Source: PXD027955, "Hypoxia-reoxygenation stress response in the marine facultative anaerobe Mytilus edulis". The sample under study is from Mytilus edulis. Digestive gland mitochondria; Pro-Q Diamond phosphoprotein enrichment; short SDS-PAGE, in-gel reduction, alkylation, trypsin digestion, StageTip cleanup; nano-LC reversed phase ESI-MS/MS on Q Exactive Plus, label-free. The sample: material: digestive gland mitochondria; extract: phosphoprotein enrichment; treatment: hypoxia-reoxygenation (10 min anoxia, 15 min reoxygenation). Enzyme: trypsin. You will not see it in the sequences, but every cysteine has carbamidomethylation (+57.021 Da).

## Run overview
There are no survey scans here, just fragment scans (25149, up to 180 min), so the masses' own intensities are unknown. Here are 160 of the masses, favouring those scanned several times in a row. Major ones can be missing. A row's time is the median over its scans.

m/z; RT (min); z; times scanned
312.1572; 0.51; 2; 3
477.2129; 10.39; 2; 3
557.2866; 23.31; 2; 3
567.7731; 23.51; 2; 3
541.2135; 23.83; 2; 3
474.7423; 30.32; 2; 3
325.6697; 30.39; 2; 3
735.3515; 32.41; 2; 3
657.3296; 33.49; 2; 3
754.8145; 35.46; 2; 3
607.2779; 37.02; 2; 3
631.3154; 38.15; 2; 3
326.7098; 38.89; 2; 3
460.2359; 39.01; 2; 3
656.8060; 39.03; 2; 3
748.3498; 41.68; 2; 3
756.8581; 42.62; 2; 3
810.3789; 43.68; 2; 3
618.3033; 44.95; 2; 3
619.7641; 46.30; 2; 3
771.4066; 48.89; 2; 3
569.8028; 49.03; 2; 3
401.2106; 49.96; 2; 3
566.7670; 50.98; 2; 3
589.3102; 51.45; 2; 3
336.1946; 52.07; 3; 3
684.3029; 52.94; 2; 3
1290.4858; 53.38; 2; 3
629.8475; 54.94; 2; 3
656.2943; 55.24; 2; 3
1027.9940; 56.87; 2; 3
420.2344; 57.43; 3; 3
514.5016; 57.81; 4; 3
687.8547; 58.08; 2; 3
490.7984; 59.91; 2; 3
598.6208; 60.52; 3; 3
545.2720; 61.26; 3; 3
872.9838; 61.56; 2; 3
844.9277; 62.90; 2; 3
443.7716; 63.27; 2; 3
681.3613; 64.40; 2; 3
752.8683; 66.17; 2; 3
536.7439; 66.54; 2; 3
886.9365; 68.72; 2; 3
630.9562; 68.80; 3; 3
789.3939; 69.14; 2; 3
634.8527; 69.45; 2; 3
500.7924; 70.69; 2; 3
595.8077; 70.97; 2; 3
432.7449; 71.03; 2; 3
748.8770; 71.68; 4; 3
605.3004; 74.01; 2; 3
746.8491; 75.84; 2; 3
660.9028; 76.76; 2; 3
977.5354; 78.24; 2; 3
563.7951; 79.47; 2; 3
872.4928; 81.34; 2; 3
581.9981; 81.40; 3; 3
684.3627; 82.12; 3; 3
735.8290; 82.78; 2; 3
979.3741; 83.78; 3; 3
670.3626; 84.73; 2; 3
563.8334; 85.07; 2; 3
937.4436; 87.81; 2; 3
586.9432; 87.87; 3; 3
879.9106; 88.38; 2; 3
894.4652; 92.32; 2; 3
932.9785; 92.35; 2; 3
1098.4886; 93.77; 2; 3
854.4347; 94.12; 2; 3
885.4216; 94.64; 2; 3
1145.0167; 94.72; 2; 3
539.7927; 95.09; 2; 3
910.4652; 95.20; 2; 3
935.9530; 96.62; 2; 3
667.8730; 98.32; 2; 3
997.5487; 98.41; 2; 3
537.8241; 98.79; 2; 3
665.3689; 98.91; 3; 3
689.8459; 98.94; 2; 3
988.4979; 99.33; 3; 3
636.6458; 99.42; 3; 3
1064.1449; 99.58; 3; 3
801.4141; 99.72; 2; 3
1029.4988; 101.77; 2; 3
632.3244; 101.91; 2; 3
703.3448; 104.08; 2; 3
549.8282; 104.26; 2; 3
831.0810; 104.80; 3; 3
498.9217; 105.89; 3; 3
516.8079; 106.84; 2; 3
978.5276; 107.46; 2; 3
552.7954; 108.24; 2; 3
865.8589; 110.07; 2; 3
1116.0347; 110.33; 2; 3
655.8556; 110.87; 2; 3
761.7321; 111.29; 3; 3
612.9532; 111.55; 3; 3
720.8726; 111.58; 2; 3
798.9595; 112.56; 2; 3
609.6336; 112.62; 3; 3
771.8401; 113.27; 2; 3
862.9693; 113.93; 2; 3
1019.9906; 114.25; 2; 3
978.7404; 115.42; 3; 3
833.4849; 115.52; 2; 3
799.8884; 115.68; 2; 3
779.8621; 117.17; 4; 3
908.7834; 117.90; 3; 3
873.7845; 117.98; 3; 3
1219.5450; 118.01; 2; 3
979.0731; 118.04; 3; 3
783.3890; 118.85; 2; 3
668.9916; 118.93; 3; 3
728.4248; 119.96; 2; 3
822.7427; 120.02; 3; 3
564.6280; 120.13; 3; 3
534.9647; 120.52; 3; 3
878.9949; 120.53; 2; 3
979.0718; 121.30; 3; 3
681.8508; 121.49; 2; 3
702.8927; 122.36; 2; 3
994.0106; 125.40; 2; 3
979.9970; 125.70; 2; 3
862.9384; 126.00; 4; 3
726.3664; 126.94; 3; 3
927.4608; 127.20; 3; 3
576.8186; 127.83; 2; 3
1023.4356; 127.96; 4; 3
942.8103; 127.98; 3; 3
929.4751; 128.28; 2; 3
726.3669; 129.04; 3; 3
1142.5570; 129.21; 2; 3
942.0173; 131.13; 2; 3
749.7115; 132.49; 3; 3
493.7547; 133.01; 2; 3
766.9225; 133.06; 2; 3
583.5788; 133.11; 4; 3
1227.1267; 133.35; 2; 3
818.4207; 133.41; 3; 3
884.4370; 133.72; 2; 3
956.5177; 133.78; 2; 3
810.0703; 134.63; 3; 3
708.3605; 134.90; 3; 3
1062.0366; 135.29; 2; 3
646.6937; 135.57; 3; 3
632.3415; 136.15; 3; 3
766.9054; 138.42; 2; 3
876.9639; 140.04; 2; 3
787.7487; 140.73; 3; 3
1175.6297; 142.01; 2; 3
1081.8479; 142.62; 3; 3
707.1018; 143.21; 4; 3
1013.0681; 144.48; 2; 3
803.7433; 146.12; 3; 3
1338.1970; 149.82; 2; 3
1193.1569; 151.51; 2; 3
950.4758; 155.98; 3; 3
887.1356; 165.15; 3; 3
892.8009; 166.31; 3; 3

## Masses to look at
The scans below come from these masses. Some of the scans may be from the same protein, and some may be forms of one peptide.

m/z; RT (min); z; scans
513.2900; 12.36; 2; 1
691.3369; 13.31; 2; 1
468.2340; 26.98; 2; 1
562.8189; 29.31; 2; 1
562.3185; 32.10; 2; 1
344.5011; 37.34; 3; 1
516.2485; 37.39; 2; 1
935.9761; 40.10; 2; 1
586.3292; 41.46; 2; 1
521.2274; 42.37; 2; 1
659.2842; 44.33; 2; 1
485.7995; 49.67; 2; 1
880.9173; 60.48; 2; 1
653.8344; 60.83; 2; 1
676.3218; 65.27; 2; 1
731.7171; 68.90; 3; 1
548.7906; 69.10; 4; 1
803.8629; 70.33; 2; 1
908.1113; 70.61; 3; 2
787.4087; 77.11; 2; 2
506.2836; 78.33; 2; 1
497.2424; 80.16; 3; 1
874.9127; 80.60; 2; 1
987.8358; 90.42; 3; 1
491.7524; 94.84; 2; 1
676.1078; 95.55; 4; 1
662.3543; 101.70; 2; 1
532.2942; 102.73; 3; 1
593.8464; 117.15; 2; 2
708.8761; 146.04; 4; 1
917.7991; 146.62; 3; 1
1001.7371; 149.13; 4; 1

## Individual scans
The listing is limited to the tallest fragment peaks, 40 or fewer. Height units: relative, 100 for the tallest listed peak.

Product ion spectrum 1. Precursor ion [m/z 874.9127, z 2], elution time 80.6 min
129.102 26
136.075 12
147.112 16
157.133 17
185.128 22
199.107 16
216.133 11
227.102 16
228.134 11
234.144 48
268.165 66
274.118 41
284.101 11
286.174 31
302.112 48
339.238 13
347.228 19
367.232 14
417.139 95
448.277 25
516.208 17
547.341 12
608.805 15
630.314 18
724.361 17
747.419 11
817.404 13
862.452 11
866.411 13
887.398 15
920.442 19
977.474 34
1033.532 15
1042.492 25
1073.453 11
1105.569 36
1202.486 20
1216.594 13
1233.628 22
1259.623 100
Fragment matches: {"y1+ +K": 147.112, "y2+ +S": 234.144, "y3+ +L": 347.228, "y4+ +T": 448.277, "y5+ +V": 547.341, "y7+ +AE": 747.419, "y8+ +D": 862.452, "y9+ +D": 977.474, "y10+ +K": 1105.569, "y11+ +Q": 1233.628, "y13++ +DV": 724.361, "y14++ +W": 817.404, "b2+ +DW": 302.112, "b3+ +D": 417.139, "b4+ +V": 516.208, "b7+ +QKD": 887.398, "b9+ +DA": 1073.453, "b10+ +E": 1202.486, "y1-H2O+": 129.102, "y2-H2O+": 216.133, "y11-NH3+": 1216.594, "y11-NH3++": 608.805, "b2-H2O+": 284.101, "a2+": 274.118, "p-NH3++": 866.411, "internal VQ": 228.134}
Best hit: DWDVQKDDAEVTLSK
Confidence: high
Protein: Uncharacterized protein (MEDL_16221, A0A8S3QWV2)

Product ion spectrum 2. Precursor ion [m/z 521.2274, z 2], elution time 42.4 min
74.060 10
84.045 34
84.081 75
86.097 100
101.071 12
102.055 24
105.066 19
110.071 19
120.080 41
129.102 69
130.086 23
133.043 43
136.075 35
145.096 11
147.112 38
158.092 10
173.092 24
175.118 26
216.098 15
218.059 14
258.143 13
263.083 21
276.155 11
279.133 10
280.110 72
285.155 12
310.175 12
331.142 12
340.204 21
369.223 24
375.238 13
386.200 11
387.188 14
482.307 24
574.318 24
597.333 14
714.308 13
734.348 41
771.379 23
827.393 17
Fragment matches: {"y1+ +K": 147.112, "y2+ +E": 276.155, "y5+ +GLQ": 574.318, "y6+ +C": 734.348, "y1-H2O+": 129.102, "y1-NH3+": 130.086, "y2-H2O+": 258.143, "y3-H2O+": 386.200, "y3-NH3+": 387.188, "a1+": 133.043, "a2+": 280.110, "internal CG": 218.059, "internal CGL": 331.142, "imm. E-H2O": 84.045, "imm. K-NH3": 84.081, "imm. L/I": 86.097, "imm. Q": 101.071, "imm. E": 102.055, "imm. F": 120.080}
Best hit: CFCGLQEK
Confidence: very high
Protein: CNTNAP2 (MEDL_49520, A0A8S3TT67)

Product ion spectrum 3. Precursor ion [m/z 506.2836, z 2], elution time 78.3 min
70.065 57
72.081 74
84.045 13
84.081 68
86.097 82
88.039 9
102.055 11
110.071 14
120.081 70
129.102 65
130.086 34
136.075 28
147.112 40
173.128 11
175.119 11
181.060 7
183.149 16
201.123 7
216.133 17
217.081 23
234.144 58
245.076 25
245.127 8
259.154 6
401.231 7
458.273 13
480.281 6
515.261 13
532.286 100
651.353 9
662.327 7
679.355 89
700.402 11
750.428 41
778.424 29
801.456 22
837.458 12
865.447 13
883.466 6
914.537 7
Fragment matches: {"y1+ +K": 147.112, "y2+ +S": 234.144, "y4+ +FV": 480.281, "b4+": 532.286, "b5+ +F": 679.355, "b6+ +V": 778.424, "b7+ +S": 865.447, "y1-H2O+": 129.102, "y1-NH3+": 130.086, "y2-H2O+": 216.133, "b4-NH3+": 515.261, "b5-NH3+": 662.327, "a6+": 750.428, "a7+": 837.458, "imm. V": 72.081, "imm. K-NH3": 84.081, "imm. L/I": 86.097, "imm. D": 88.039, "imm. F": 120.081}
Best hit: RFLDFVSK
Confidence: very high
Protein: 1-phosphatidylinositol-5-phosphate 4-kinase (MEDL_59302, A0A8S3UTM7)

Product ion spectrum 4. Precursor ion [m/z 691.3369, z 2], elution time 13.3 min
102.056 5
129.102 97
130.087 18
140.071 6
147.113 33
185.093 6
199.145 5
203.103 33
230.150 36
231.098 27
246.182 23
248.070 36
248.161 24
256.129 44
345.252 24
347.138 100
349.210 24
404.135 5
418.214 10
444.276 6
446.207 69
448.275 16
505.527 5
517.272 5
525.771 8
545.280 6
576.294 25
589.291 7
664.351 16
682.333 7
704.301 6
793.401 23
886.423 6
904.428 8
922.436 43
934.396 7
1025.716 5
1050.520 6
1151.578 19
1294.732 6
Fragment matches: {"y1+ +K": 147.113, "y2+ +T": 248.161, "y3+ +T": 349.210, "y4+ +V": 448.275, "y6+ +TD": 664.351, "y7+ +E": 793.401, "y8+ +E": 922.436, "y9+ +K": 1050.520, "y9++": 525.771, "y10+ +T": 1151.578, "y10++": 576.294, "b2+ +TE": 231.098, "b5+ +TKE": 589.291, "b8+ +ETD": 934.396, "y1-H2O+": 129.102, "y1-NH3+": 130.087, "y2-H2O+": 230.150, "y8-H2O+": 904.428, "a2+": 203.103, "p-H2O++": 682.333, "imm. E": 102.056}
Best hit: TETKEETDVTTK
Confidence: very high
Protein: TMEM38 (MEDL_2518, A0A8S3PTQ0)

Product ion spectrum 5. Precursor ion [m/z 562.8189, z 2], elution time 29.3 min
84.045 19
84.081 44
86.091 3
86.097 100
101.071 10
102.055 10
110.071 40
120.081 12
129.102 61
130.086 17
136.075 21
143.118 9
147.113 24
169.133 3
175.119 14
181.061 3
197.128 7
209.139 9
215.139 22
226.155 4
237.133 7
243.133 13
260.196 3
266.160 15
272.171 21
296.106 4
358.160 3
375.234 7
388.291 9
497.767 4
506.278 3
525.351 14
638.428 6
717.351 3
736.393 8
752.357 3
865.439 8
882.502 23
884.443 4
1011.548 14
Fragment matches: {"y1+ +K": 147.113, "y2+ +L": 260.196, "y3+ +K": 388.291, "y4+ +H": 525.351, "y5+ +I": 638.428, "y7+ +DE": 882.502, "y8+ +E": 1011.548, "y8++": 506.278, "b2+ +IE": 243.133, "b3+ +D": 358.160, "b7+": 865.439, "y1-H2O+": 129.102, "y1-NH3+": 130.086, "y6-H2O++": 375.234, "y8-NH3++": 497.767, "a2+": 215.139, "internal HK": 266.160, "imm. E-H2O": 84.045, "imm. K-NH3": 84.081, "imm. L/I": 86.097, "imm. E": 102.055, "imm. H": 110.071}
Best hit: IEDEIHKLK
Confidence: very high
Protein: MRPS27 (MEDL_52576, A0A8S3UC83)

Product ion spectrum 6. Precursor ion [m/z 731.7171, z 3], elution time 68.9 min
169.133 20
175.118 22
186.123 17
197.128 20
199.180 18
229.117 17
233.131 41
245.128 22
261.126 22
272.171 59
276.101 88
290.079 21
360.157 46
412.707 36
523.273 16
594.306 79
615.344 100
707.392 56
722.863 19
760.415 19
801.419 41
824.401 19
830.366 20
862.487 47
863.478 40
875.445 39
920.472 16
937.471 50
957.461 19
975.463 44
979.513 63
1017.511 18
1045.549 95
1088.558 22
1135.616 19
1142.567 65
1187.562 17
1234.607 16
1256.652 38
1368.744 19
Fragment matches: {"y1+ +R": 175.118, "y2+ +P": 272.171, "y4+ +NH": 523.273, "y5+ +A": 594.306, "y6+ +L": 707.392, "y9+ +GSQ": 979.513, "y10+ +Y": 1142.567, "y12+ +LL": 1368.744, "b2+ +M(ox)L": 261.126, "b7+": 824.401, "b7++": 412.707, "b2-CH4SO+": 197.128, "b8-NH3+": 920.472, "a2+": 233.131}
Best hit: M(ox)LINQHALLYGSQLANHPR isolated at M+1
Confidence: very high
Protein: Protein-serine/threonine kinase (MEDL_25261, A0A8S3RWW1)

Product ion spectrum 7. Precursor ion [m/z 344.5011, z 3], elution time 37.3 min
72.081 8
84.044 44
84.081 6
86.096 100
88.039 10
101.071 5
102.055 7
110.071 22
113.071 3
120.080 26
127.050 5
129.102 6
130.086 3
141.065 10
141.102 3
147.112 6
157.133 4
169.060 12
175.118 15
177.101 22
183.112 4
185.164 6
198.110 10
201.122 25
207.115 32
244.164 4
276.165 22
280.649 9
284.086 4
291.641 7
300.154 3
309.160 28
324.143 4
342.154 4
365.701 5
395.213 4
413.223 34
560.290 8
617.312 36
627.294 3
Fragment matches: {"y1+ +R": 175.118, "y2+ +T": 276.165, "y3+ +H": 413.223, "y3++": 207.115, "y4+ +F": 560.290, "y4++": 280.649, "y5+ +G": 617.312, "y5++": 309.160, "y6++ +I": 365.701, "y3-H2O+": 395.213, "y3-H2O++": 198.110, "y5-H2O++": 300.154, "b2-H2O+": 169.060, "b3-H2O+": 284.086, "a1+": 102.055, "internal GFH": 342.154, "imm. E-H2O": 84.044, "imm. L/I": 86.096, "imm. D": 88.039, "imm. H": 110.071, "imm. F": 120.080}
Best hit: EGDIGFHTR
Confidence: very high
Protein: Cytochrome c oxidase subunit 3 (COIII, P41775)

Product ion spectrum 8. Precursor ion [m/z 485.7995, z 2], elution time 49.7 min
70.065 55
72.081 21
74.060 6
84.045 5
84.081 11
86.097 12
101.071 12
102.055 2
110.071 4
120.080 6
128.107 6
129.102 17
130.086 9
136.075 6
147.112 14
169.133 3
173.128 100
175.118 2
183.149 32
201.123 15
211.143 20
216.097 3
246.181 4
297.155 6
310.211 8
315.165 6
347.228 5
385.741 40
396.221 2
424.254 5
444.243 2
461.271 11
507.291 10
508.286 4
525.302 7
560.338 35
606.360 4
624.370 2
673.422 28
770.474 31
Fragment matches: {"y1+ +K": 147.112, "y2+ +V": 246.181, "y3+ +T": 347.228, "y4+ +N": 461.271, "y5+ +V": 560.338, "y6+ +L": 673.422, "y7+ +P": 770.474, "y7++": 385.741, "b2+ +TV": 201.123, "b6+": 624.370, "y1-H2O+": 129.102, "y1-NH3+": 130.086, "y4-NH3+": 444.243, "b6-H2O+": 606.360, "a1+": 74.060, "a2+": 173.128, "internal PL-CO": 183.149, "internal PL": 211.143, "internal NT": 216.097, "internal VNT-H2O": 297.155, "internal VPL": 310.211, "internal VNT": 315.165, "internal PLVN": 424.254, "internal PLVNT": 525.302, "imm. P": 70.065, "imm. V": 72.081, "imm. K-NH3": 84.081, "imm. L/I": 86.097}
Best hit: TVPLVNTVK
Confidence: very high
Protein: Uncharacterized protein (MEDL_16221, A0A8S3QWV2)

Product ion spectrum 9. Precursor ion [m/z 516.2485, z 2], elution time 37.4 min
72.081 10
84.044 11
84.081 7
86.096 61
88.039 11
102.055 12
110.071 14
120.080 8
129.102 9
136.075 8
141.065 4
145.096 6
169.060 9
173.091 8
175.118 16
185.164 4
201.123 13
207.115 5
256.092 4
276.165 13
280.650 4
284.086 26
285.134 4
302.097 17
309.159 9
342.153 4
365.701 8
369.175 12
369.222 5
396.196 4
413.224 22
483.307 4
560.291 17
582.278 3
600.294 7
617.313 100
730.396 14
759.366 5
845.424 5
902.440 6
The same neutral mass as scan 7, in a different charge state and at about the same time. Recurring here: that scan's y1+, y2+, y3+, y4+, y4++, y5+, y5++ and y6++.
Fragment matches: {"y1+ +R": 175.118, "y2+ +T": 276.165, "y3+ +H": 413.224, "y4+ +F": 560.291, "y4++": 280.650, "y5+ +G": 617.313, "y5++": 309.159, "y6+ +I": 730.396, "y6++": 365.701, "y7+ +D": 845.424, "y8+ +G": 902.440, "b3+ +EGD": 302.097, "y3-NH3+": 396.196, "b2-H2O+": 169.060, "b3-H2O+": 284.086, "a1+": 102.055, "internal FH": 285.134, "internal GFH": 342.153, "imm. E-H2O": 84.044, "imm. L/I": 86.096, "imm. D": 88.039, "imm. H": 110.071, "imm. F": 120.080}
Best hit: EGDIGFHTR
Confidence: very high
Protein: Cytochrome c oxidase subunit 3 (COIII, P41775)

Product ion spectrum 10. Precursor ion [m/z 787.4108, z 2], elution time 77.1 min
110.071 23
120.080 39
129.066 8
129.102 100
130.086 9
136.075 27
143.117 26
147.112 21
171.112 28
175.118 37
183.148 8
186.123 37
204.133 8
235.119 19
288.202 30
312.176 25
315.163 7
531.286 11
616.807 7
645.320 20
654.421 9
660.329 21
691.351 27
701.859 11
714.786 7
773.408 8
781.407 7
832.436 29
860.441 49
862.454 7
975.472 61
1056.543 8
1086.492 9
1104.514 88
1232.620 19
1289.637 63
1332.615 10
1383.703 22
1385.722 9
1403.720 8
Fragment matches: {"y1+ +R": 175.118, "y2+ +I": 288.202, "y4+ +NE": 531.286, "y5+ +E": 660.329, "y6+ +L": 773.408, "y7+ +S": 860.441, "y8+ +D": 975.472, "y9+ +E": 1104.514, "y10++ +K": 616.807, "y11+ +G": 1289.637, "y11++": 645.320, "y12++ +L": 701.859, "b2+ +GL": 171.112, "y9-H2O+": 1086.492, "a2+": 143.117, "internal GK": 186.123, "internal GKE": 315.163}
Best hit: GLLGKEDSLENEIR isolated at M+1
Confidence: very high
Protein: CAMK1 (MEDL_66573, A0A8S3VBA8)

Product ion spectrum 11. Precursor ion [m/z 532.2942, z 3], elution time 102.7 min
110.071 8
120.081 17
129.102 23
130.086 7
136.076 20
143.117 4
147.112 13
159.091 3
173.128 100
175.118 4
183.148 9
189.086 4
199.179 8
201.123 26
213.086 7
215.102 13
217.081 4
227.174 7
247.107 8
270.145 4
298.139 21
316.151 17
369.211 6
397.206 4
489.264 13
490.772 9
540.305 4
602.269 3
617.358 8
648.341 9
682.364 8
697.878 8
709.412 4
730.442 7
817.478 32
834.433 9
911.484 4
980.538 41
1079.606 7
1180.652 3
Fragment matches: {"y1+ +K": 147.112, "y4+ +DQV": 489.264, "y5+ +K": 617.358, "y6+ +L": 730.442, "y7+ +S": 817.478, "y8+ +Y": 980.538, "y8++": 490.772, "y9+ +V": 1079.606, "y9++": 540.305, "y10+ +T": 1180.652, "y11++ +D": 648.341, "y12++ +V": 697.878, "b2+ +SL": 201.123, "y1-H2O+": 129.102, "y1-NH3+": 130.086, "b4-H2O+": 397.206, "a2+": 173.128, "internal DT-CO": 189.086, "internal VD": 215.102, "internal DT": 217.081, "internal VDT-H2O": 298.139, "internal VDT": 316.151, "imm. Y": 136.076}
Best hit: SLVDTVYSLKDQVK
Confidence: very high
Protein: ARHGEF7 (MEDL_40554, A0A8S3T1V7)

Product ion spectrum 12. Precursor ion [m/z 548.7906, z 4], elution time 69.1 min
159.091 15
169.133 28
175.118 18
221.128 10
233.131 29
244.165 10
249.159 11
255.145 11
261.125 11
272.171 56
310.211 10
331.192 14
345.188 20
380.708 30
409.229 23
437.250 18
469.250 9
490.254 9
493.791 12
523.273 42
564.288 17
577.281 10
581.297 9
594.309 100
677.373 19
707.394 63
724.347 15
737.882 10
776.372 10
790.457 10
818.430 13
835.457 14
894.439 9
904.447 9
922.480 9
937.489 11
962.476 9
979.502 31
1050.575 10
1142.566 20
Fragment matches: {"y1+ +R": 175.118, "y2+ +P": 272.171, "y3+ +H": 409.229, "y4+ +N": 523.273, "y5+ +A": 594.309, "y6+ +L": 707.394, "y7+ +Q": 835.457, "y8+ +S": 922.480, "y9+ +G": 979.502, "y9++": 490.254, "y10+ +Y": 1142.566, "b2+ +M(ox)L": 261.125, "b8+": 937.489, "b8++": 469.250, "b9+ +L": 1050.575, "y2-NH3+": 255.145, "y5-NH3+": 577.281, "y7-NH3+": 818.430, "y9-NH3+": 962.476, "b3-CH4SO+": 310.211, "a2+": 233.131}
Best hit: M(ox)LINQHALLYGSQLANHPR
Confidence: very high
Protein: Protein-serine/threonine kinase (MEDL_25261, A0A8S3RWW1)

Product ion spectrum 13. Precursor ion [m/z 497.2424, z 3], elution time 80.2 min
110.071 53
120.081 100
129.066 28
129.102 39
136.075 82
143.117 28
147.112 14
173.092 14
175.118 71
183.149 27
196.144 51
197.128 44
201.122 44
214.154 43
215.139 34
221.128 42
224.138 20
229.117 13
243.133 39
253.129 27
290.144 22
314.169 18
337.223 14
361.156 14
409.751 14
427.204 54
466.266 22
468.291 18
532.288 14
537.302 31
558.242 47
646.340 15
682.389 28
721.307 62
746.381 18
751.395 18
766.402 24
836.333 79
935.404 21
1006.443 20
Fragment matches: {"y1+ +R": 175.118, "y2+ +D": 290.144, "y3+ +H": 427.204, "y4+ +M": 558.242, "y5+ +Y": 721.307, "y5++": 361.156, "y6+ +D": 836.333, "y7+ +V": 935.404, "y8+ +A": 1006.443, "b2-H2O+": 224.138, "b3-H2O+": 337.223, "b4-H2O+": 466.266, "b5-H2O+": 537.302, "b7-H2O+": 751.395, "a2+": 214.154, "internal LE-CO": 215.139, "internal LE": 243.133, "internal LEA": 314.169, "imm. H": 110.071, "imm. Y": 136.075}
Best hit: QILEAVDYMHDR
Confidence: very high
Protein: CAMK1 (MEDL_66573, A0A8S3VBA8)

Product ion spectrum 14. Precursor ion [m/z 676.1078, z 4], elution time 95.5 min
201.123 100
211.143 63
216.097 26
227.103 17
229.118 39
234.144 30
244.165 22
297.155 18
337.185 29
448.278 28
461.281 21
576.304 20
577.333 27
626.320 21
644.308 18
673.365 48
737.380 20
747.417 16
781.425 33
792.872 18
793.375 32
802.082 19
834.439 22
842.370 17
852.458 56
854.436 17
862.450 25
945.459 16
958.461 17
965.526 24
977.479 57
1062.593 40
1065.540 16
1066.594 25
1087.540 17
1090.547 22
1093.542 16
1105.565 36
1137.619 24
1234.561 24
Fragment matches: {"y2+ +SK": 234.144, "y4+ +TL": 448.278, "y7+ +AEV": 747.417, "y8+ +D": 862.450, "y9+ +D": 977.479, "y10+ +K": 1105.565, "y16+++": 626.320, "b2+ +TV": 201.123, "y19-NH3++": 1087.540}
Best hit: TVPLVNTVKDWDVQKDDAEVTLSK isolated at M+1
Confidence: high
Protein: Uncharacterized protein (MEDL_16221, A0A8S3QWV2)

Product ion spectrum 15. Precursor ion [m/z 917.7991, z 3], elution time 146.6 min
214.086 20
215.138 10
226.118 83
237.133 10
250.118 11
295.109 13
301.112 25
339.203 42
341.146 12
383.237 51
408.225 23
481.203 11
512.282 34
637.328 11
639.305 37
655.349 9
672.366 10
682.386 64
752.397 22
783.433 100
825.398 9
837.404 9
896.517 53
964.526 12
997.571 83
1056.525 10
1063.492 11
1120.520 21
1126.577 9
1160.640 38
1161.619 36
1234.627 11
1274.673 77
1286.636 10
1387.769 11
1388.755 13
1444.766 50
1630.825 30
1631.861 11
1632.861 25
Fragment matches: {"y3+ +HVK": 383.237, "y4+ +E": 512.282, "y6+ +GL": 682.386, "y7+ +T": 783.433, "y8+ +I": 896.517, "y9+ +T": 997.571, "y10+ +Y": 1160.640, "y11+ +N": 1274.673, "y12+ +I": 1387.769, "y13+ +G": 1444.766, "b3+ +AND": 301.112, "b6+ +PQL": 639.305, "b8+ +SV": 825.398, "internal TI": 215.138, "internal PQ": 226.118, "internal HV": 237.133, "internal FM(ox)": 295.109, "internal PQL": 339.203, "internal DPQ": 341.146, "internal PQLSVF": 672.366}
Best hit: ANDPQLSVFM(ox)WGINYTITGLEHVK isolated at M+2
Confidence: high
Other contenders: ANDPQLSVFMW(ox)GINYTITGLEHVK isolated at M+2, very low
Protein: 1-phosphatidylinositol-5-phosphate 4-kinase (MEDL_59302, A0A8S3UTM7)

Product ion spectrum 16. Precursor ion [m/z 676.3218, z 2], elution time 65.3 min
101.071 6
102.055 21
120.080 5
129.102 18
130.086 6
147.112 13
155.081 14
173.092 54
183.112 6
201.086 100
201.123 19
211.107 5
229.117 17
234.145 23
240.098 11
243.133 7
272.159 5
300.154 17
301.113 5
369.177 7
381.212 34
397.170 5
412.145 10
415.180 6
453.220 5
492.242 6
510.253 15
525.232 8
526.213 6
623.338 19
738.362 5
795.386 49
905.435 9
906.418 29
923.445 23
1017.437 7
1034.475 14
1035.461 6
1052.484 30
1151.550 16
Fragment matches: {"y1+ +K": 147.112, "y2+ +S": 234.145, "y3+ +F": 381.212, "y4+ +E": 510.253, "y5+ +L": 623.338, "y6+ +D": 738.362, "y7+ +G": 795.386, "y8+ +Q": 923.445, "y9+ +E": 1052.484, "y10+ +V": 1151.550, "b2+ +AE": 201.086, "b3+ +V": 300.154, "y1-H2O+": 129.102, "y1-NH3+": 130.086, "y4-H2O+": 492.242, "y8-H2O+": 905.435, "y8-NH3+": 906.418, "y8-H2O++": 453.220, "y9-H2O+": 1034.475, "y9-NH3+": 1035.461, "a2+": 173.092, "a3+": 272.159, "internal EV-CO": 201.123, "internal EV-H2O": 211.107, "internal EV": 229.117, "internal LE": 243.133, "internal QGD": 301.113, "internal GDLE": 415.180, "imm. Q": 101.071, "imm. E": 102.055, "imm. F": 120.080}
Best hit: AEVEQGDLEFSK
Confidence: very high
Protein: Uncharacterized protein (MEDL_16221, A0A8S3QWV2)

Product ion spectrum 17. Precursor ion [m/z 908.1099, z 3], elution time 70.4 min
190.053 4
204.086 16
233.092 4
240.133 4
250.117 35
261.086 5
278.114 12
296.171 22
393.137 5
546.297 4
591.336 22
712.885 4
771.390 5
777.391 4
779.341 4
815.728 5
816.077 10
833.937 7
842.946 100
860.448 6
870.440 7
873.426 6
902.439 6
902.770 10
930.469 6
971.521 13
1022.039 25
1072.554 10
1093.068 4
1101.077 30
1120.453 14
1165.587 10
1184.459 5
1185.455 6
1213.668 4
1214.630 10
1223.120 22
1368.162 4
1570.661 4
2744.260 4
Fragment matches: no ion series assigned
Best hit: unidentified

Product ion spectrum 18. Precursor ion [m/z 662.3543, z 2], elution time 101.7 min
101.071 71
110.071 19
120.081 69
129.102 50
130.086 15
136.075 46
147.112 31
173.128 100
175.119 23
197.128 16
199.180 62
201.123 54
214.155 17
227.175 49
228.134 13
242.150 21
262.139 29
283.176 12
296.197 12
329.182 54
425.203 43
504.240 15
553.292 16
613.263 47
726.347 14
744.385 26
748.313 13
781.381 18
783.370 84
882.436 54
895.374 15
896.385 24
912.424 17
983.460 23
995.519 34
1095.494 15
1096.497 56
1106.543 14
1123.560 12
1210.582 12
Fragment matches: {"y1+ +K": 147.112, "y2+ +D": 262.139, "y3+ +Y": 425.203, "y5+ +GM": 613.263, "y6+ +L": 726.347, "y7+ +G": 783.370, "y8+ +V": 882.436, "y9+ +L": 995.519, "b2+ +SL": 201.123, "b3+ +Q": 329.182, "y1-H2O+": 129.102, "y1-NH3+": 130.086, "y10-NH3+": 1106.543, "y10-H2O++": 553.292, "a2+": 173.128, "internal LQ-CO": 214.155, "internal GLG": 228.134, "internal LQ": 242.150, "imm. Q": 101.071, "imm. Y": 136.075}
Best hit: SLQLVGLGMYDK
Confidence: very high
Protein: MRPS27 (MEDL_52576, A0A8S3UC83)

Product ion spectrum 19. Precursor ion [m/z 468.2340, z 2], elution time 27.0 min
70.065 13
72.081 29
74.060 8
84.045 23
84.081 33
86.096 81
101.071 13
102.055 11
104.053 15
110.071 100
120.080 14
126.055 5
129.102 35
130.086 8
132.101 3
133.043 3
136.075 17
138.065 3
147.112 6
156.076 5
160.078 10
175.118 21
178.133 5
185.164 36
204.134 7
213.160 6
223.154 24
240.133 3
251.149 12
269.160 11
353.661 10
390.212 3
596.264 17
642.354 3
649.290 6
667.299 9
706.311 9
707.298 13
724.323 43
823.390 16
Fragment matches: {"y1+ +L": 132.101, "y2+ +H": 269.160, "b2+ +HI": 251.149, "b5+ +EES": 596.264, "b6+ +A": 667.299, "b6-H2O+": 649.290, "a2+": 223.154, "imm. E-H2O": 84.045, "imm. L/I": 86.096, "imm. E": 102.055, "imm. H": 110.071}
Best hit: HIEESAHL
Confidence: high
Protein: Uncharacterized protein (MEDL_33236, A0A8S3SGX1)

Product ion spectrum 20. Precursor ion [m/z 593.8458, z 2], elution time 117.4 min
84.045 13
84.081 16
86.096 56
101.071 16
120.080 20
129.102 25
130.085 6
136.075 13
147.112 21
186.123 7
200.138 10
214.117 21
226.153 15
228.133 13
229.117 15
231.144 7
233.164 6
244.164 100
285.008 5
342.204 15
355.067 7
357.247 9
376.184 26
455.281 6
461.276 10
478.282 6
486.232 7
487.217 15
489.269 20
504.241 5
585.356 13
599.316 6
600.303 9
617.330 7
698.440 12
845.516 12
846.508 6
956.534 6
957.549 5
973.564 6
Fragment matches: {"y1+ +K": 147.112, "y2+ +P": 244.164, "y3+ +I": 357.247, "y5+ +DL": 585.356, "y6+ +I": 698.440, "y8+ +QF": 973.564, "b3+ +GGV": 214.117, "y1-H2O+": 129.102, "y1-NH3+": 130.085, "y2-H2O+": 226.153, "y8-NH3+": 956.534, "y8-H2O++": 478.282, "a3+": 186.123, "internal VQ-CO": 200.138, "internal VQ": 228.133, "internal ID": 229.117, "internal FID": 376.184, "internal IDLI": 455.281, "internal FIDL": 489.269, "internal QFID": 504.241, "imm. Q-NH3": 84.045, "imm. K-NH3": 84.081, "imm. L/I": 86.096, "imm. Q": 101.071, "imm. F": 120.080}
Best hit: GGVQFIDLIPK
Confidence: very high
Protein: E3 ubiquitin-protein ligase TTC3 winged helix turn helix domain-containing protein (MEDL_43465, A0A8S3T9U9)

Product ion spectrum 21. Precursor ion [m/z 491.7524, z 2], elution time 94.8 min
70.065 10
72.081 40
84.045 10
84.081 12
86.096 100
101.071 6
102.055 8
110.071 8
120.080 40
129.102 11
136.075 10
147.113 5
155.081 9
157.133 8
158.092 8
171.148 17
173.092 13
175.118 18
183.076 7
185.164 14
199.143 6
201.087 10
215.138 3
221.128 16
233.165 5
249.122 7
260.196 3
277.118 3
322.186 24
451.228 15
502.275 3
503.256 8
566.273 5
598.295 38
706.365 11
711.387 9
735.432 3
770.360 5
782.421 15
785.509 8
Fragment matches: {"y1+ +R": 175.118, "y2+ +F": 322.186, "y3+ +E": 451.228, "y4+ +F": 598.295, "y6+ +AL": 782.421, "b2+ +EA": 201.087, "y1-NH3+": 158.092, "b2-H2O+": 183.076, "a1+": 102.055, "a2+": 173.092, "internal FE-CO": 249.122, "internal FE": 277.118, "imm. E-H2O": 84.045, "imm. L/I": 86.096, "imm. F": 120.080}
Best hit: EAALFEFR
Confidence: very high
Protein: Vacuolar protein sorting-associated protein 45 (MEDL_27866, A0A8S3RYV7)

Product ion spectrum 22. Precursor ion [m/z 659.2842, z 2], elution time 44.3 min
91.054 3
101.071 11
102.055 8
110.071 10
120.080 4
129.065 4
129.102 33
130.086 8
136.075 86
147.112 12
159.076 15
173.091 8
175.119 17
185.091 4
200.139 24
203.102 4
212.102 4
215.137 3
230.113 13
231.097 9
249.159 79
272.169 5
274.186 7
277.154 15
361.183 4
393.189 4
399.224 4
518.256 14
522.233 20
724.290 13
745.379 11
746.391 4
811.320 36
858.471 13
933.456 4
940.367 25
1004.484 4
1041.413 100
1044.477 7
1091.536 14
Fragment matches: {"y1+ +R": 175.119, "y3+ +MS": 393.189, "y4+ +E": 522.233, "y6+ +SD": 724.290, "y7+ +S": 811.320, "y8+ +E": 940.367, "y9+ +T": 1041.413, "b2+ +YI": 277.154, "a2+": 249.159, "internal TE-CO": 203.102, "internal IT": 215.137, "internal TE": 231.097, "imm. E": 102.055, "imm. Y": 136.075}
Best hit: YITESSDEMSR
Confidence: very high
Protein: CNTNAP2 (MEDL_49520, A0A8S3TT67)

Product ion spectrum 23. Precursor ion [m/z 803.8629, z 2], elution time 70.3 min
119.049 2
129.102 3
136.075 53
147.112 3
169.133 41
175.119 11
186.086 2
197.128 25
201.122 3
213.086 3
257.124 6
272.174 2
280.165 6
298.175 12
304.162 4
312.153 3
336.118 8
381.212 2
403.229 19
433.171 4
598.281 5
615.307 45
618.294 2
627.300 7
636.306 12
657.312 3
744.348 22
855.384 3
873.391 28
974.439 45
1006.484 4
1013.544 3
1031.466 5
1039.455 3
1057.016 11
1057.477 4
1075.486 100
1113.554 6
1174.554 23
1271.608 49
Fragment matches: {"y1+ +R": 175.119, "y2+ +E": 304.162, "y3+ +V": 403.229, "y5+ +PD": 615.307, "y6+ +E": 744.348, "y7+ +E": 873.391, "y8+ +T": 974.439, "y9+ +T": 1075.486, "y10+ +V": 1174.554, "y11+ +P": 1271.608, "y11++": 636.306, "b3+ +DGY": 336.118, "b4+ +P": 433.171, "y5-NH3+": 598.281, "y7-H2O+": 855.384, "y9-H2O+": 1057.477, "y11-H2O++": 627.300, "internal PV-CO": 169.133, "internal PV": 197.128, "internal VT": 201.122, "internal PD": 213.086, "internal PVT-H2O": 280.165, "internal PVT": 298.175, "internal PDV": 312.153, "imm. Y": 136.075}
Best hit: DGYPVTTEEPDVER
Confidence: very high
Protein: TST (MEDL_46902, A0A8S3TKD5)

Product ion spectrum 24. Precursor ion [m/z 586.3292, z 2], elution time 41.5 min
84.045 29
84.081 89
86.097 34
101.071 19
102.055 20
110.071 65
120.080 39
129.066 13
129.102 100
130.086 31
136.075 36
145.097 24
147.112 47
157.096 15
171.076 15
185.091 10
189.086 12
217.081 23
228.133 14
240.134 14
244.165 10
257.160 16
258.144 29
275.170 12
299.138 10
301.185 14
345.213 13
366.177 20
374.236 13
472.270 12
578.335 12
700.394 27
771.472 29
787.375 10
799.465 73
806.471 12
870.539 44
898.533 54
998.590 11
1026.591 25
Fragment matches: {"y1+ +K": 147.112, "y3+ +PT": 345.213, "y7+": 806.471, "y8++ +H": 472.270, "b3+ +DLH": 366.177, "y1-H2O+": 129.102, "y1-NH3+": 130.086, "imm. K-NH3": 84.081, "imm. L/I": 86.097, "imm. H": 110.071, "imm. F": 120.080}
Best hit: DLHFSVKPTK
Confidence: moderate
Protein: Ribosome maturation protein SBDS (MEDL_2985, A0A8S3PWY0), if the peptide is right

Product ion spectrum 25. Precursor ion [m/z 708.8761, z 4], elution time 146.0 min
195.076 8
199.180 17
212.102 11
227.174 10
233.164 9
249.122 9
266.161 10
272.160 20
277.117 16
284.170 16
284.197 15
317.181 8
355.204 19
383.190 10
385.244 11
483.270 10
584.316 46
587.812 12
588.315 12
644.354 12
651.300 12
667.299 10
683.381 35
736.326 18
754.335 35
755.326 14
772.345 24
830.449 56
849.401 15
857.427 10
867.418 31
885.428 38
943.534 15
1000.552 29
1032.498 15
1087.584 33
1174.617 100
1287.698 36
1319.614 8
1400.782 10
Fragment matches: {"y2+ +HK": 284.170, "y3+ +A": 355.204, "y4+ +Q": 483.270, "y5+ +T": 584.316, "y6+ +V": 683.381, "y7+ +F": 830.449, "y8+ +L": 943.534, "y9+ +G": 1000.552, "y10+ +S": 1087.584, "y11+ +S": 1174.617, "y11++": 587.812, "y12+ +I": 1287.698, "y12++": 644.354, "y13+ +L": 1400.782, "b8+": 772.345, "b9+ +L": 885.428, "b10+ +F": 1032.498, "b13+ +ETG": 1319.614, "y2-H2O+": 266.161, "b7-H2O+": 667.299, "b8-H2O+": 754.335, "b9-H2O+": 867.418, "a9+": 857.427, "internal LL-CO": 199.180, "internal PN": 212.102, "internal LL": 227.174, "internal FE-CO": 249.122, "internal TGL": 272.160, "internal FE": 277.117, "internal GLL": 284.197, "internal TGLL": 385.244, "y11++ isotope": 588.315}
Best hit: TPNPSSTSLFETGLLISSGLFVTQAHK
Confidence: very high
Protein: Cytochrome c oxidase subunit 3 (COIII, P41775)

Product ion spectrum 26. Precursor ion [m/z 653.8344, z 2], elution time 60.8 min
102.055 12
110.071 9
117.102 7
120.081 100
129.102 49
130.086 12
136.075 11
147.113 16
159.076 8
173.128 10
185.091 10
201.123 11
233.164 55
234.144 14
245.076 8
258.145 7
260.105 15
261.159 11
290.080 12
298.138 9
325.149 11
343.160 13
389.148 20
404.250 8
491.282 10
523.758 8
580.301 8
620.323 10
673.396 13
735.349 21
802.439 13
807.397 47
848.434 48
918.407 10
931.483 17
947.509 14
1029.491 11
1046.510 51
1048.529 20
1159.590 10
Fragment matches: {"y1+ +K": 147.113, "y5+": 673.396, "y6+ +E": 802.439, "y7+ +E": 931.483, "y8+ +D": 1046.510, "y8++": 523.758, "y9+ +L": 1159.590, "y9++": 580.301, "b2+ +FL": 261.159, "y1-H2O+": 129.102, "y1-NH3+": 130.086, "y2-H2O+": 258.145, "y8-NH3+": 1029.491, "a2+": 233.164, "internal DE": 245.076, "imm. E": 102.055, "imm. F": 120.081}
Best hit: FLDEEIRQEK
Confidence: very high
Protein: Uncharacterized protein (MEDL_16221, A0A8S3QWV2)
Further peaks fit a co-eluting peptide: ASTTVLDESGISK, charge 2, m/z 654.34; its peaks: b2+ 159.076, y2+ 234.144, y4+ 404.250, y5+ 491.282, y6+ 620.323, y7+ 735.349, y8+ 848.434, y9+ 947.509

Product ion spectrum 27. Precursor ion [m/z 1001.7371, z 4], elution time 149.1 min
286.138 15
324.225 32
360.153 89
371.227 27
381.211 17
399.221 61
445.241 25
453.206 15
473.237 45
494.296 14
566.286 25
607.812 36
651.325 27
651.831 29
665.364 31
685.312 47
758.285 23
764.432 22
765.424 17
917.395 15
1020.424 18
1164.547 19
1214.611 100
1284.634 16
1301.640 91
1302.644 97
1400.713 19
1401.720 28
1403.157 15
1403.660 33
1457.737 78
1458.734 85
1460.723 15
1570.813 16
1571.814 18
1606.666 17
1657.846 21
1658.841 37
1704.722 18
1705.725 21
Fragment matches: {"y3+ +YDR": 453.206, "y4+ +L": 566.286, "y5+ +V": 665.364, "y6+ +V": 764.432, "y10+": 1214.611, "y10++": 607.812, "y11+ +S": 1301.640, "y11++": 651.325, "y12+ +V": 1400.713, "y13+ +G": 1457.737, "y14+ +L": 1570.813, "y15+ +S": 1657.846, "y24++": 1403.157, "b3+ +STP": 286.138, "b4+ +L": 399.221, "b4-H2O+": 381.211, "b5-H2O+": 494.296, "a4+": 371.227, "internal PLI": 324.225, "internal PFD": 360.153, "internal IPFD": 473.237, "internal PFDLPD": 685.312, "internal PHCFTD": 758.285, "y11++ isotope": 651.831, "y11+ isotope": 1302.644, "y12+ isotope": 1401.720, "y24++ isotope": 1403.660, "y13+ isotope": 1458.734, "y14+ isotope": 1571.814, "y15+ isotope": 1658.841}
Best hit: STPLIPFDLPDPHCFTDYVQSLGVSPDTHVVLYDR isolated at M+3
Confidence: low
Other contenders: STPLIPFDLPDPHCFTDYVQ(deam)SLGVSPDTHVVLYDR isolated at M+2, very low
Protein: TST (MEDL_46902, A0A8S3TKD5)

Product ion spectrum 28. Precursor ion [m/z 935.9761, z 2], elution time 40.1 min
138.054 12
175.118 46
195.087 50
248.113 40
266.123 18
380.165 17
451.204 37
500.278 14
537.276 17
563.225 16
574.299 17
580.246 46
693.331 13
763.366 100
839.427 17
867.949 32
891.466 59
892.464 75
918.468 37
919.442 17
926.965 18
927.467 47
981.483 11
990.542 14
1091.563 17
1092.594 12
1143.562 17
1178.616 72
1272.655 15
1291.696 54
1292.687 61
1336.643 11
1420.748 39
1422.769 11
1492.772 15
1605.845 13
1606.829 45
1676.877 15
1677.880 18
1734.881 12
Fragment matches: {"y1+ +R": 175.118, "y4+ +QYA": 537.276, "y6+ +PE": 763.366, "y7+ +K": 891.466, "y8+ +V": 990.542, "y9+ +T": 1091.563, "y10+ +S": 1178.616, "y11+ +I": 1291.696, "y12+ +E": 1420.748, "y14+ +NA": 1605.845, "y15+ +A": 1676.877, "b2+ +HG": 195.087, "b3+ +A": 266.123, "b4+ +N": 380.165, "b5+ +A": 451.204, "b6+ +E": 580.246, "b7+ +I": 693.331, "b3-H2O+": 248.113, "b6-NH3+": 563.225, "p-H2O++": 926.965, "p-NH3++": 927.467, "y15+ isotope": 1677.880}
Best hit: HGANAEISTVKPEQYAR
Confidence: very high
Protein: 1-phosphatidylinositol-5-phosphate 4-kinase (MEDL_59302, A0A8S3UTM7)

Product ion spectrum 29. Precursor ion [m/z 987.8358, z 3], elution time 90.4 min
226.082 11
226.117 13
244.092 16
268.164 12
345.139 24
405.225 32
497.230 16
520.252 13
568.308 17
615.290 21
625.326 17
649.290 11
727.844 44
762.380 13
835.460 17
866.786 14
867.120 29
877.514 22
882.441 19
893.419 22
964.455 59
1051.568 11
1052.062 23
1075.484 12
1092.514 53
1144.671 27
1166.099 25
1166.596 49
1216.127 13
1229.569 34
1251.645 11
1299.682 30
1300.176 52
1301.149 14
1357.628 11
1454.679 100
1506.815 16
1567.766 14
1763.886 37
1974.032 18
Fragment matches: no ion series assigned
Best hit: no confident match

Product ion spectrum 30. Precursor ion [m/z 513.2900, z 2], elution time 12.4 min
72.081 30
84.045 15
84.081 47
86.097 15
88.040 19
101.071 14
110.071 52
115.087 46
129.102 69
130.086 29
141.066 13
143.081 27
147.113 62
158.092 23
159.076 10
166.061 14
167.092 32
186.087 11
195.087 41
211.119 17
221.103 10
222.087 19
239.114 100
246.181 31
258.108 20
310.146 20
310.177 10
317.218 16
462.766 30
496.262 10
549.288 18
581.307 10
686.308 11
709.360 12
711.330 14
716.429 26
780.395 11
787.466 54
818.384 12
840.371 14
Fragment matches: {"y1+ +K": 147.113, "y2+ +V": 246.181, "y3+ +A": 317.218, "y7+": 716.429, "y8+ +A": 787.466, "y9++ +H": 462.766, "b2+ +TH": 239.114, "b6+": 581.307, "b7+ +Q": 709.360, "b8+ +A": 780.395, "y1-H2O+": 129.102, "y1-NH3+": 130.086, "b2-H2O+": 221.103, "a2+": 211.119, "internal GT-H2O": 141.066, "internal GT": 159.076, "imm. V": 72.081, "imm. Q-NH3": 84.045, "imm. K-NH3": 84.081, "imm. L/I": 86.097, "imm. Q": 101.071, "imm. H": 110.071}
Best hit: THAGTLQAVK
Confidence: very high
Protein: CAMK1 (MEDL_66573, A0A8S3VBA8)

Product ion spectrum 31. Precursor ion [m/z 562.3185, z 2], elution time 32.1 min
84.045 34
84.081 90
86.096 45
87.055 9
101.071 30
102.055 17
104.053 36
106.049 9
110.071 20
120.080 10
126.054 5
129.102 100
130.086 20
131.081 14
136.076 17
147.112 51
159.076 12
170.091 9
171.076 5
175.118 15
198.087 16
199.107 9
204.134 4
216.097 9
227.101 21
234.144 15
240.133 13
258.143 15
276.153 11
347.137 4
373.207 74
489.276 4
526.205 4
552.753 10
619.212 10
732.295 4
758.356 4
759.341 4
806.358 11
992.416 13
Fragment matches: no ion series assigned
Best hit: unknown

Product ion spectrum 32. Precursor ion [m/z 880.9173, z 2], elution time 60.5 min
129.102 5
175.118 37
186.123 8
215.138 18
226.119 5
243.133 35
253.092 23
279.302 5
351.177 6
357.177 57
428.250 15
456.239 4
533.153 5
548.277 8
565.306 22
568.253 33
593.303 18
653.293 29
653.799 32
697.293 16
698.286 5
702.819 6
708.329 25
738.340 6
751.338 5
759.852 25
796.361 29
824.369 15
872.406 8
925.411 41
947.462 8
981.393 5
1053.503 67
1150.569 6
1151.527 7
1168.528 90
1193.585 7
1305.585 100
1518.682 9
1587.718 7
Fragment matches: {"y1+ +R": 175.118, "y4+ +FMD": 568.253, "y5+ +E": 697.293, "y6+ +V": 796.361, "y7+ +E": 925.411, "y8+ +K": 1053.503, "y9+ +D": 1168.528, "y10+ +H": 1305.585, "y10++": 653.293, "y11++ +V": 702.819, "y12+ +N": 1518.682, "y12++": 759.852, "y13++ +E": 824.369, "b2+ +IE": 243.133, "b3+ +N": 357.177, "b4+ +V": 456.239, "b5+ +H": 593.303, "b6+ +D": 708.329, "b10+": 1193.585, "y12-NH3++": 751.338, "b8-H2O+": 947.462, "a2+": 215.138, "a4+": 428.250, "a5+": 565.306, "p-NH3++": 872.406, "internal HD": 253.092, "internal NVH": 351.177, "y10++ isotope": 653.799}
Best hit: IENVHDKEVEFMDR
Confidence: very high
Protein: MRPS27 (MEDL_52576, A0A8S3UC83)

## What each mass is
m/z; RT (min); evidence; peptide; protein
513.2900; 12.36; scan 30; THAGTLQAVK; CAMK1 (A0A8S3VBA8)
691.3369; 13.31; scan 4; TETKEETDVTTK; TMEM38 (A0A8S3PTQ0)
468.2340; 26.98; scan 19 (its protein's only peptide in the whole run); HIEESAHL; Uncharacterized protein (A0A8S3SGX1) (rests on one peptide)
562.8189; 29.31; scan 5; IEDEIHKLK; MRPS27 (A0A8S3UC83)
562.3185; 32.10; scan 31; unknown; -
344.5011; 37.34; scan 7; EGDIGFHTR; COIII
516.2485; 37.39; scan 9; EGDIGFHTR; COIII
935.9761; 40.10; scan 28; HGANAEISTVKPEQYAR; 1-phosphatidylinositol-5-phosphate 4-kinase (A0A8S3UTM7)
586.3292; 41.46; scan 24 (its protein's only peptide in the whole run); DLHFSVKPTK (uncertain); Ribosome maturation protein SBDS (A0A8S3PWY0), if the peptide is right (rests on one peptide)
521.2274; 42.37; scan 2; CFCGLQEK; CNTNAP2 (A0A8S3TT67)
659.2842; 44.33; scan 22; YITESSDEMSR; CNTNAP2 (A0A8S3TT67)
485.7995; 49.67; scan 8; TVPLVNTVK; Uncharacterized protein (A0A8S3QWV2)
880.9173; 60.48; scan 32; IENVHDKEVEFMDR; MRPS27 (A0A8S3UC83)
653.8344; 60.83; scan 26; FLDEEIRQEK; Uncharacterized protein (A0A8S3QWV2)
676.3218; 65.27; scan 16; AEVEQGDLEFSK; Uncharacterized protein (A0A8S3QWV2)
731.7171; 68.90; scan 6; M(ox)LINQHALLYGSQLANHPR isolated at M+1; Protein-serine/threonine kinase (A0A8S3RWW1)
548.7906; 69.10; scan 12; M(ox)LINQHALLYGSQLANHPR; Protein-serine/threonine kinase (A0A8S3RWW1)
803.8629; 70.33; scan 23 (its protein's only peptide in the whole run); DGYPVTTEEPDVER; TST (A0A8S3TKD5) (rests on one peptide)
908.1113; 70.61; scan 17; unknown; -
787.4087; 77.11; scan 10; GLLGKEDSLENEIR isolated at M+1; CAMK1 (A0A8S3VBA8)
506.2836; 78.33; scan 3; RFLDFVSK; 1-phosphatidylinositol-5-phosphate 4-kinase (A0A8S3UTM7)
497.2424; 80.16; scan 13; QILEAVDYMHDR; CAMK1 (A0A8S3VBA8)
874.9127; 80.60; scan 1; DWDVQKDDAEVTLSK; Uncharacterized protein (A0A8S3QWV2)
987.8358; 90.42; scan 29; unknown; -
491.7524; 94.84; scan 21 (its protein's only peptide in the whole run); EAALFEFR; Vacuolar protein sorting-associated protein 45 (A0A8S3RYV7) (rests on one peptide)
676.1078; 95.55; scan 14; TVPLVNTVKDWDVQKDDAEVTLSK isolated at M+1; Uncharacterized protein (A0A8S3QWV2)
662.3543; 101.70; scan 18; SLQLVGLGMYDK; MRPS27 (A0A8S3UC83)
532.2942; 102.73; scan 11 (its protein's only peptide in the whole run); SLVDTVYSLKDQVK; ARHGEF7 (A0A8S3T1V7) (rests on one peptide)
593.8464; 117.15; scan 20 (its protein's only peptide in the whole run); GGVQFIDLIPK; E3 ubiquitin-protein ligase TTC3 winged helix turn helix domain-containing protein (A0A8S3T9U9) (rests on one peptide)
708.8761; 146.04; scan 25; TPNPSSTSLFETGLLISSGLFVTQAHK; COIII
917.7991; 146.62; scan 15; ANDPQLSVFM(ox)WGINYTITGLEHVK isolated at M+2 (site uncertain); 1-phosphatidylinositol-5-phosphate 4-kinase (A0A8S3UTM7)
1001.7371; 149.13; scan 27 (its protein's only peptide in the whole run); STPLIPFDLPDPHCFTDYVQSLGVSPDTHVVLYDR isolated at M+3 (uncertain); TST (A0A8S3TKD5) (rests on one peptide)

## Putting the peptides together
- Scans 1, 8, 14, 16 and 26: 5 peptides of Uncharacterized protein (MEDL_16221, A0A8S3QWV2). These scans cover residues 81-102 and 105-128 of its 182 residues.
- Scans 2 and 22: 2 peptides of CNTNAP2 (MEDL_49520, A0A8S3TT67). These scans cover residues 740-747 and 919-929 of its 1314 residues.
- Scans 3, 15 and 28: 3 peptides of 1-phosphatidylinositol-5-phosphate 4-kinase (MEDL_59302, A0A8S3UTM7). These scans cover residues 22-45 and 397-421 of its 424 residues.
- Scans 5, 18 and 32: 3 peptides of MRPS27 (MEDL_52576, A0A8S3UC83). These scans cover residues 81-94, 259-270 and 322-330 of its 479 residues.
- Scans 7, 9 and 25: 2 peptides of Cytochrome c oxidase subunit 3 (COIII, P41775). These scans cover residues 66-74 and 124-150 of its 265 residues.
- Scans 10, 13 and 30: 3 peptides of CAMK1 (MEDL_66573, A0A8S3VBA8). These scans cover residues 46-55, 61-74 and 130-141 of its 292 residues.
- Scans 23 and 27: 2 peptides of TST (MEDL_46902, A0A8S3TKD5). These scans cover residues 72-106 and 140-153 of its 286 residues.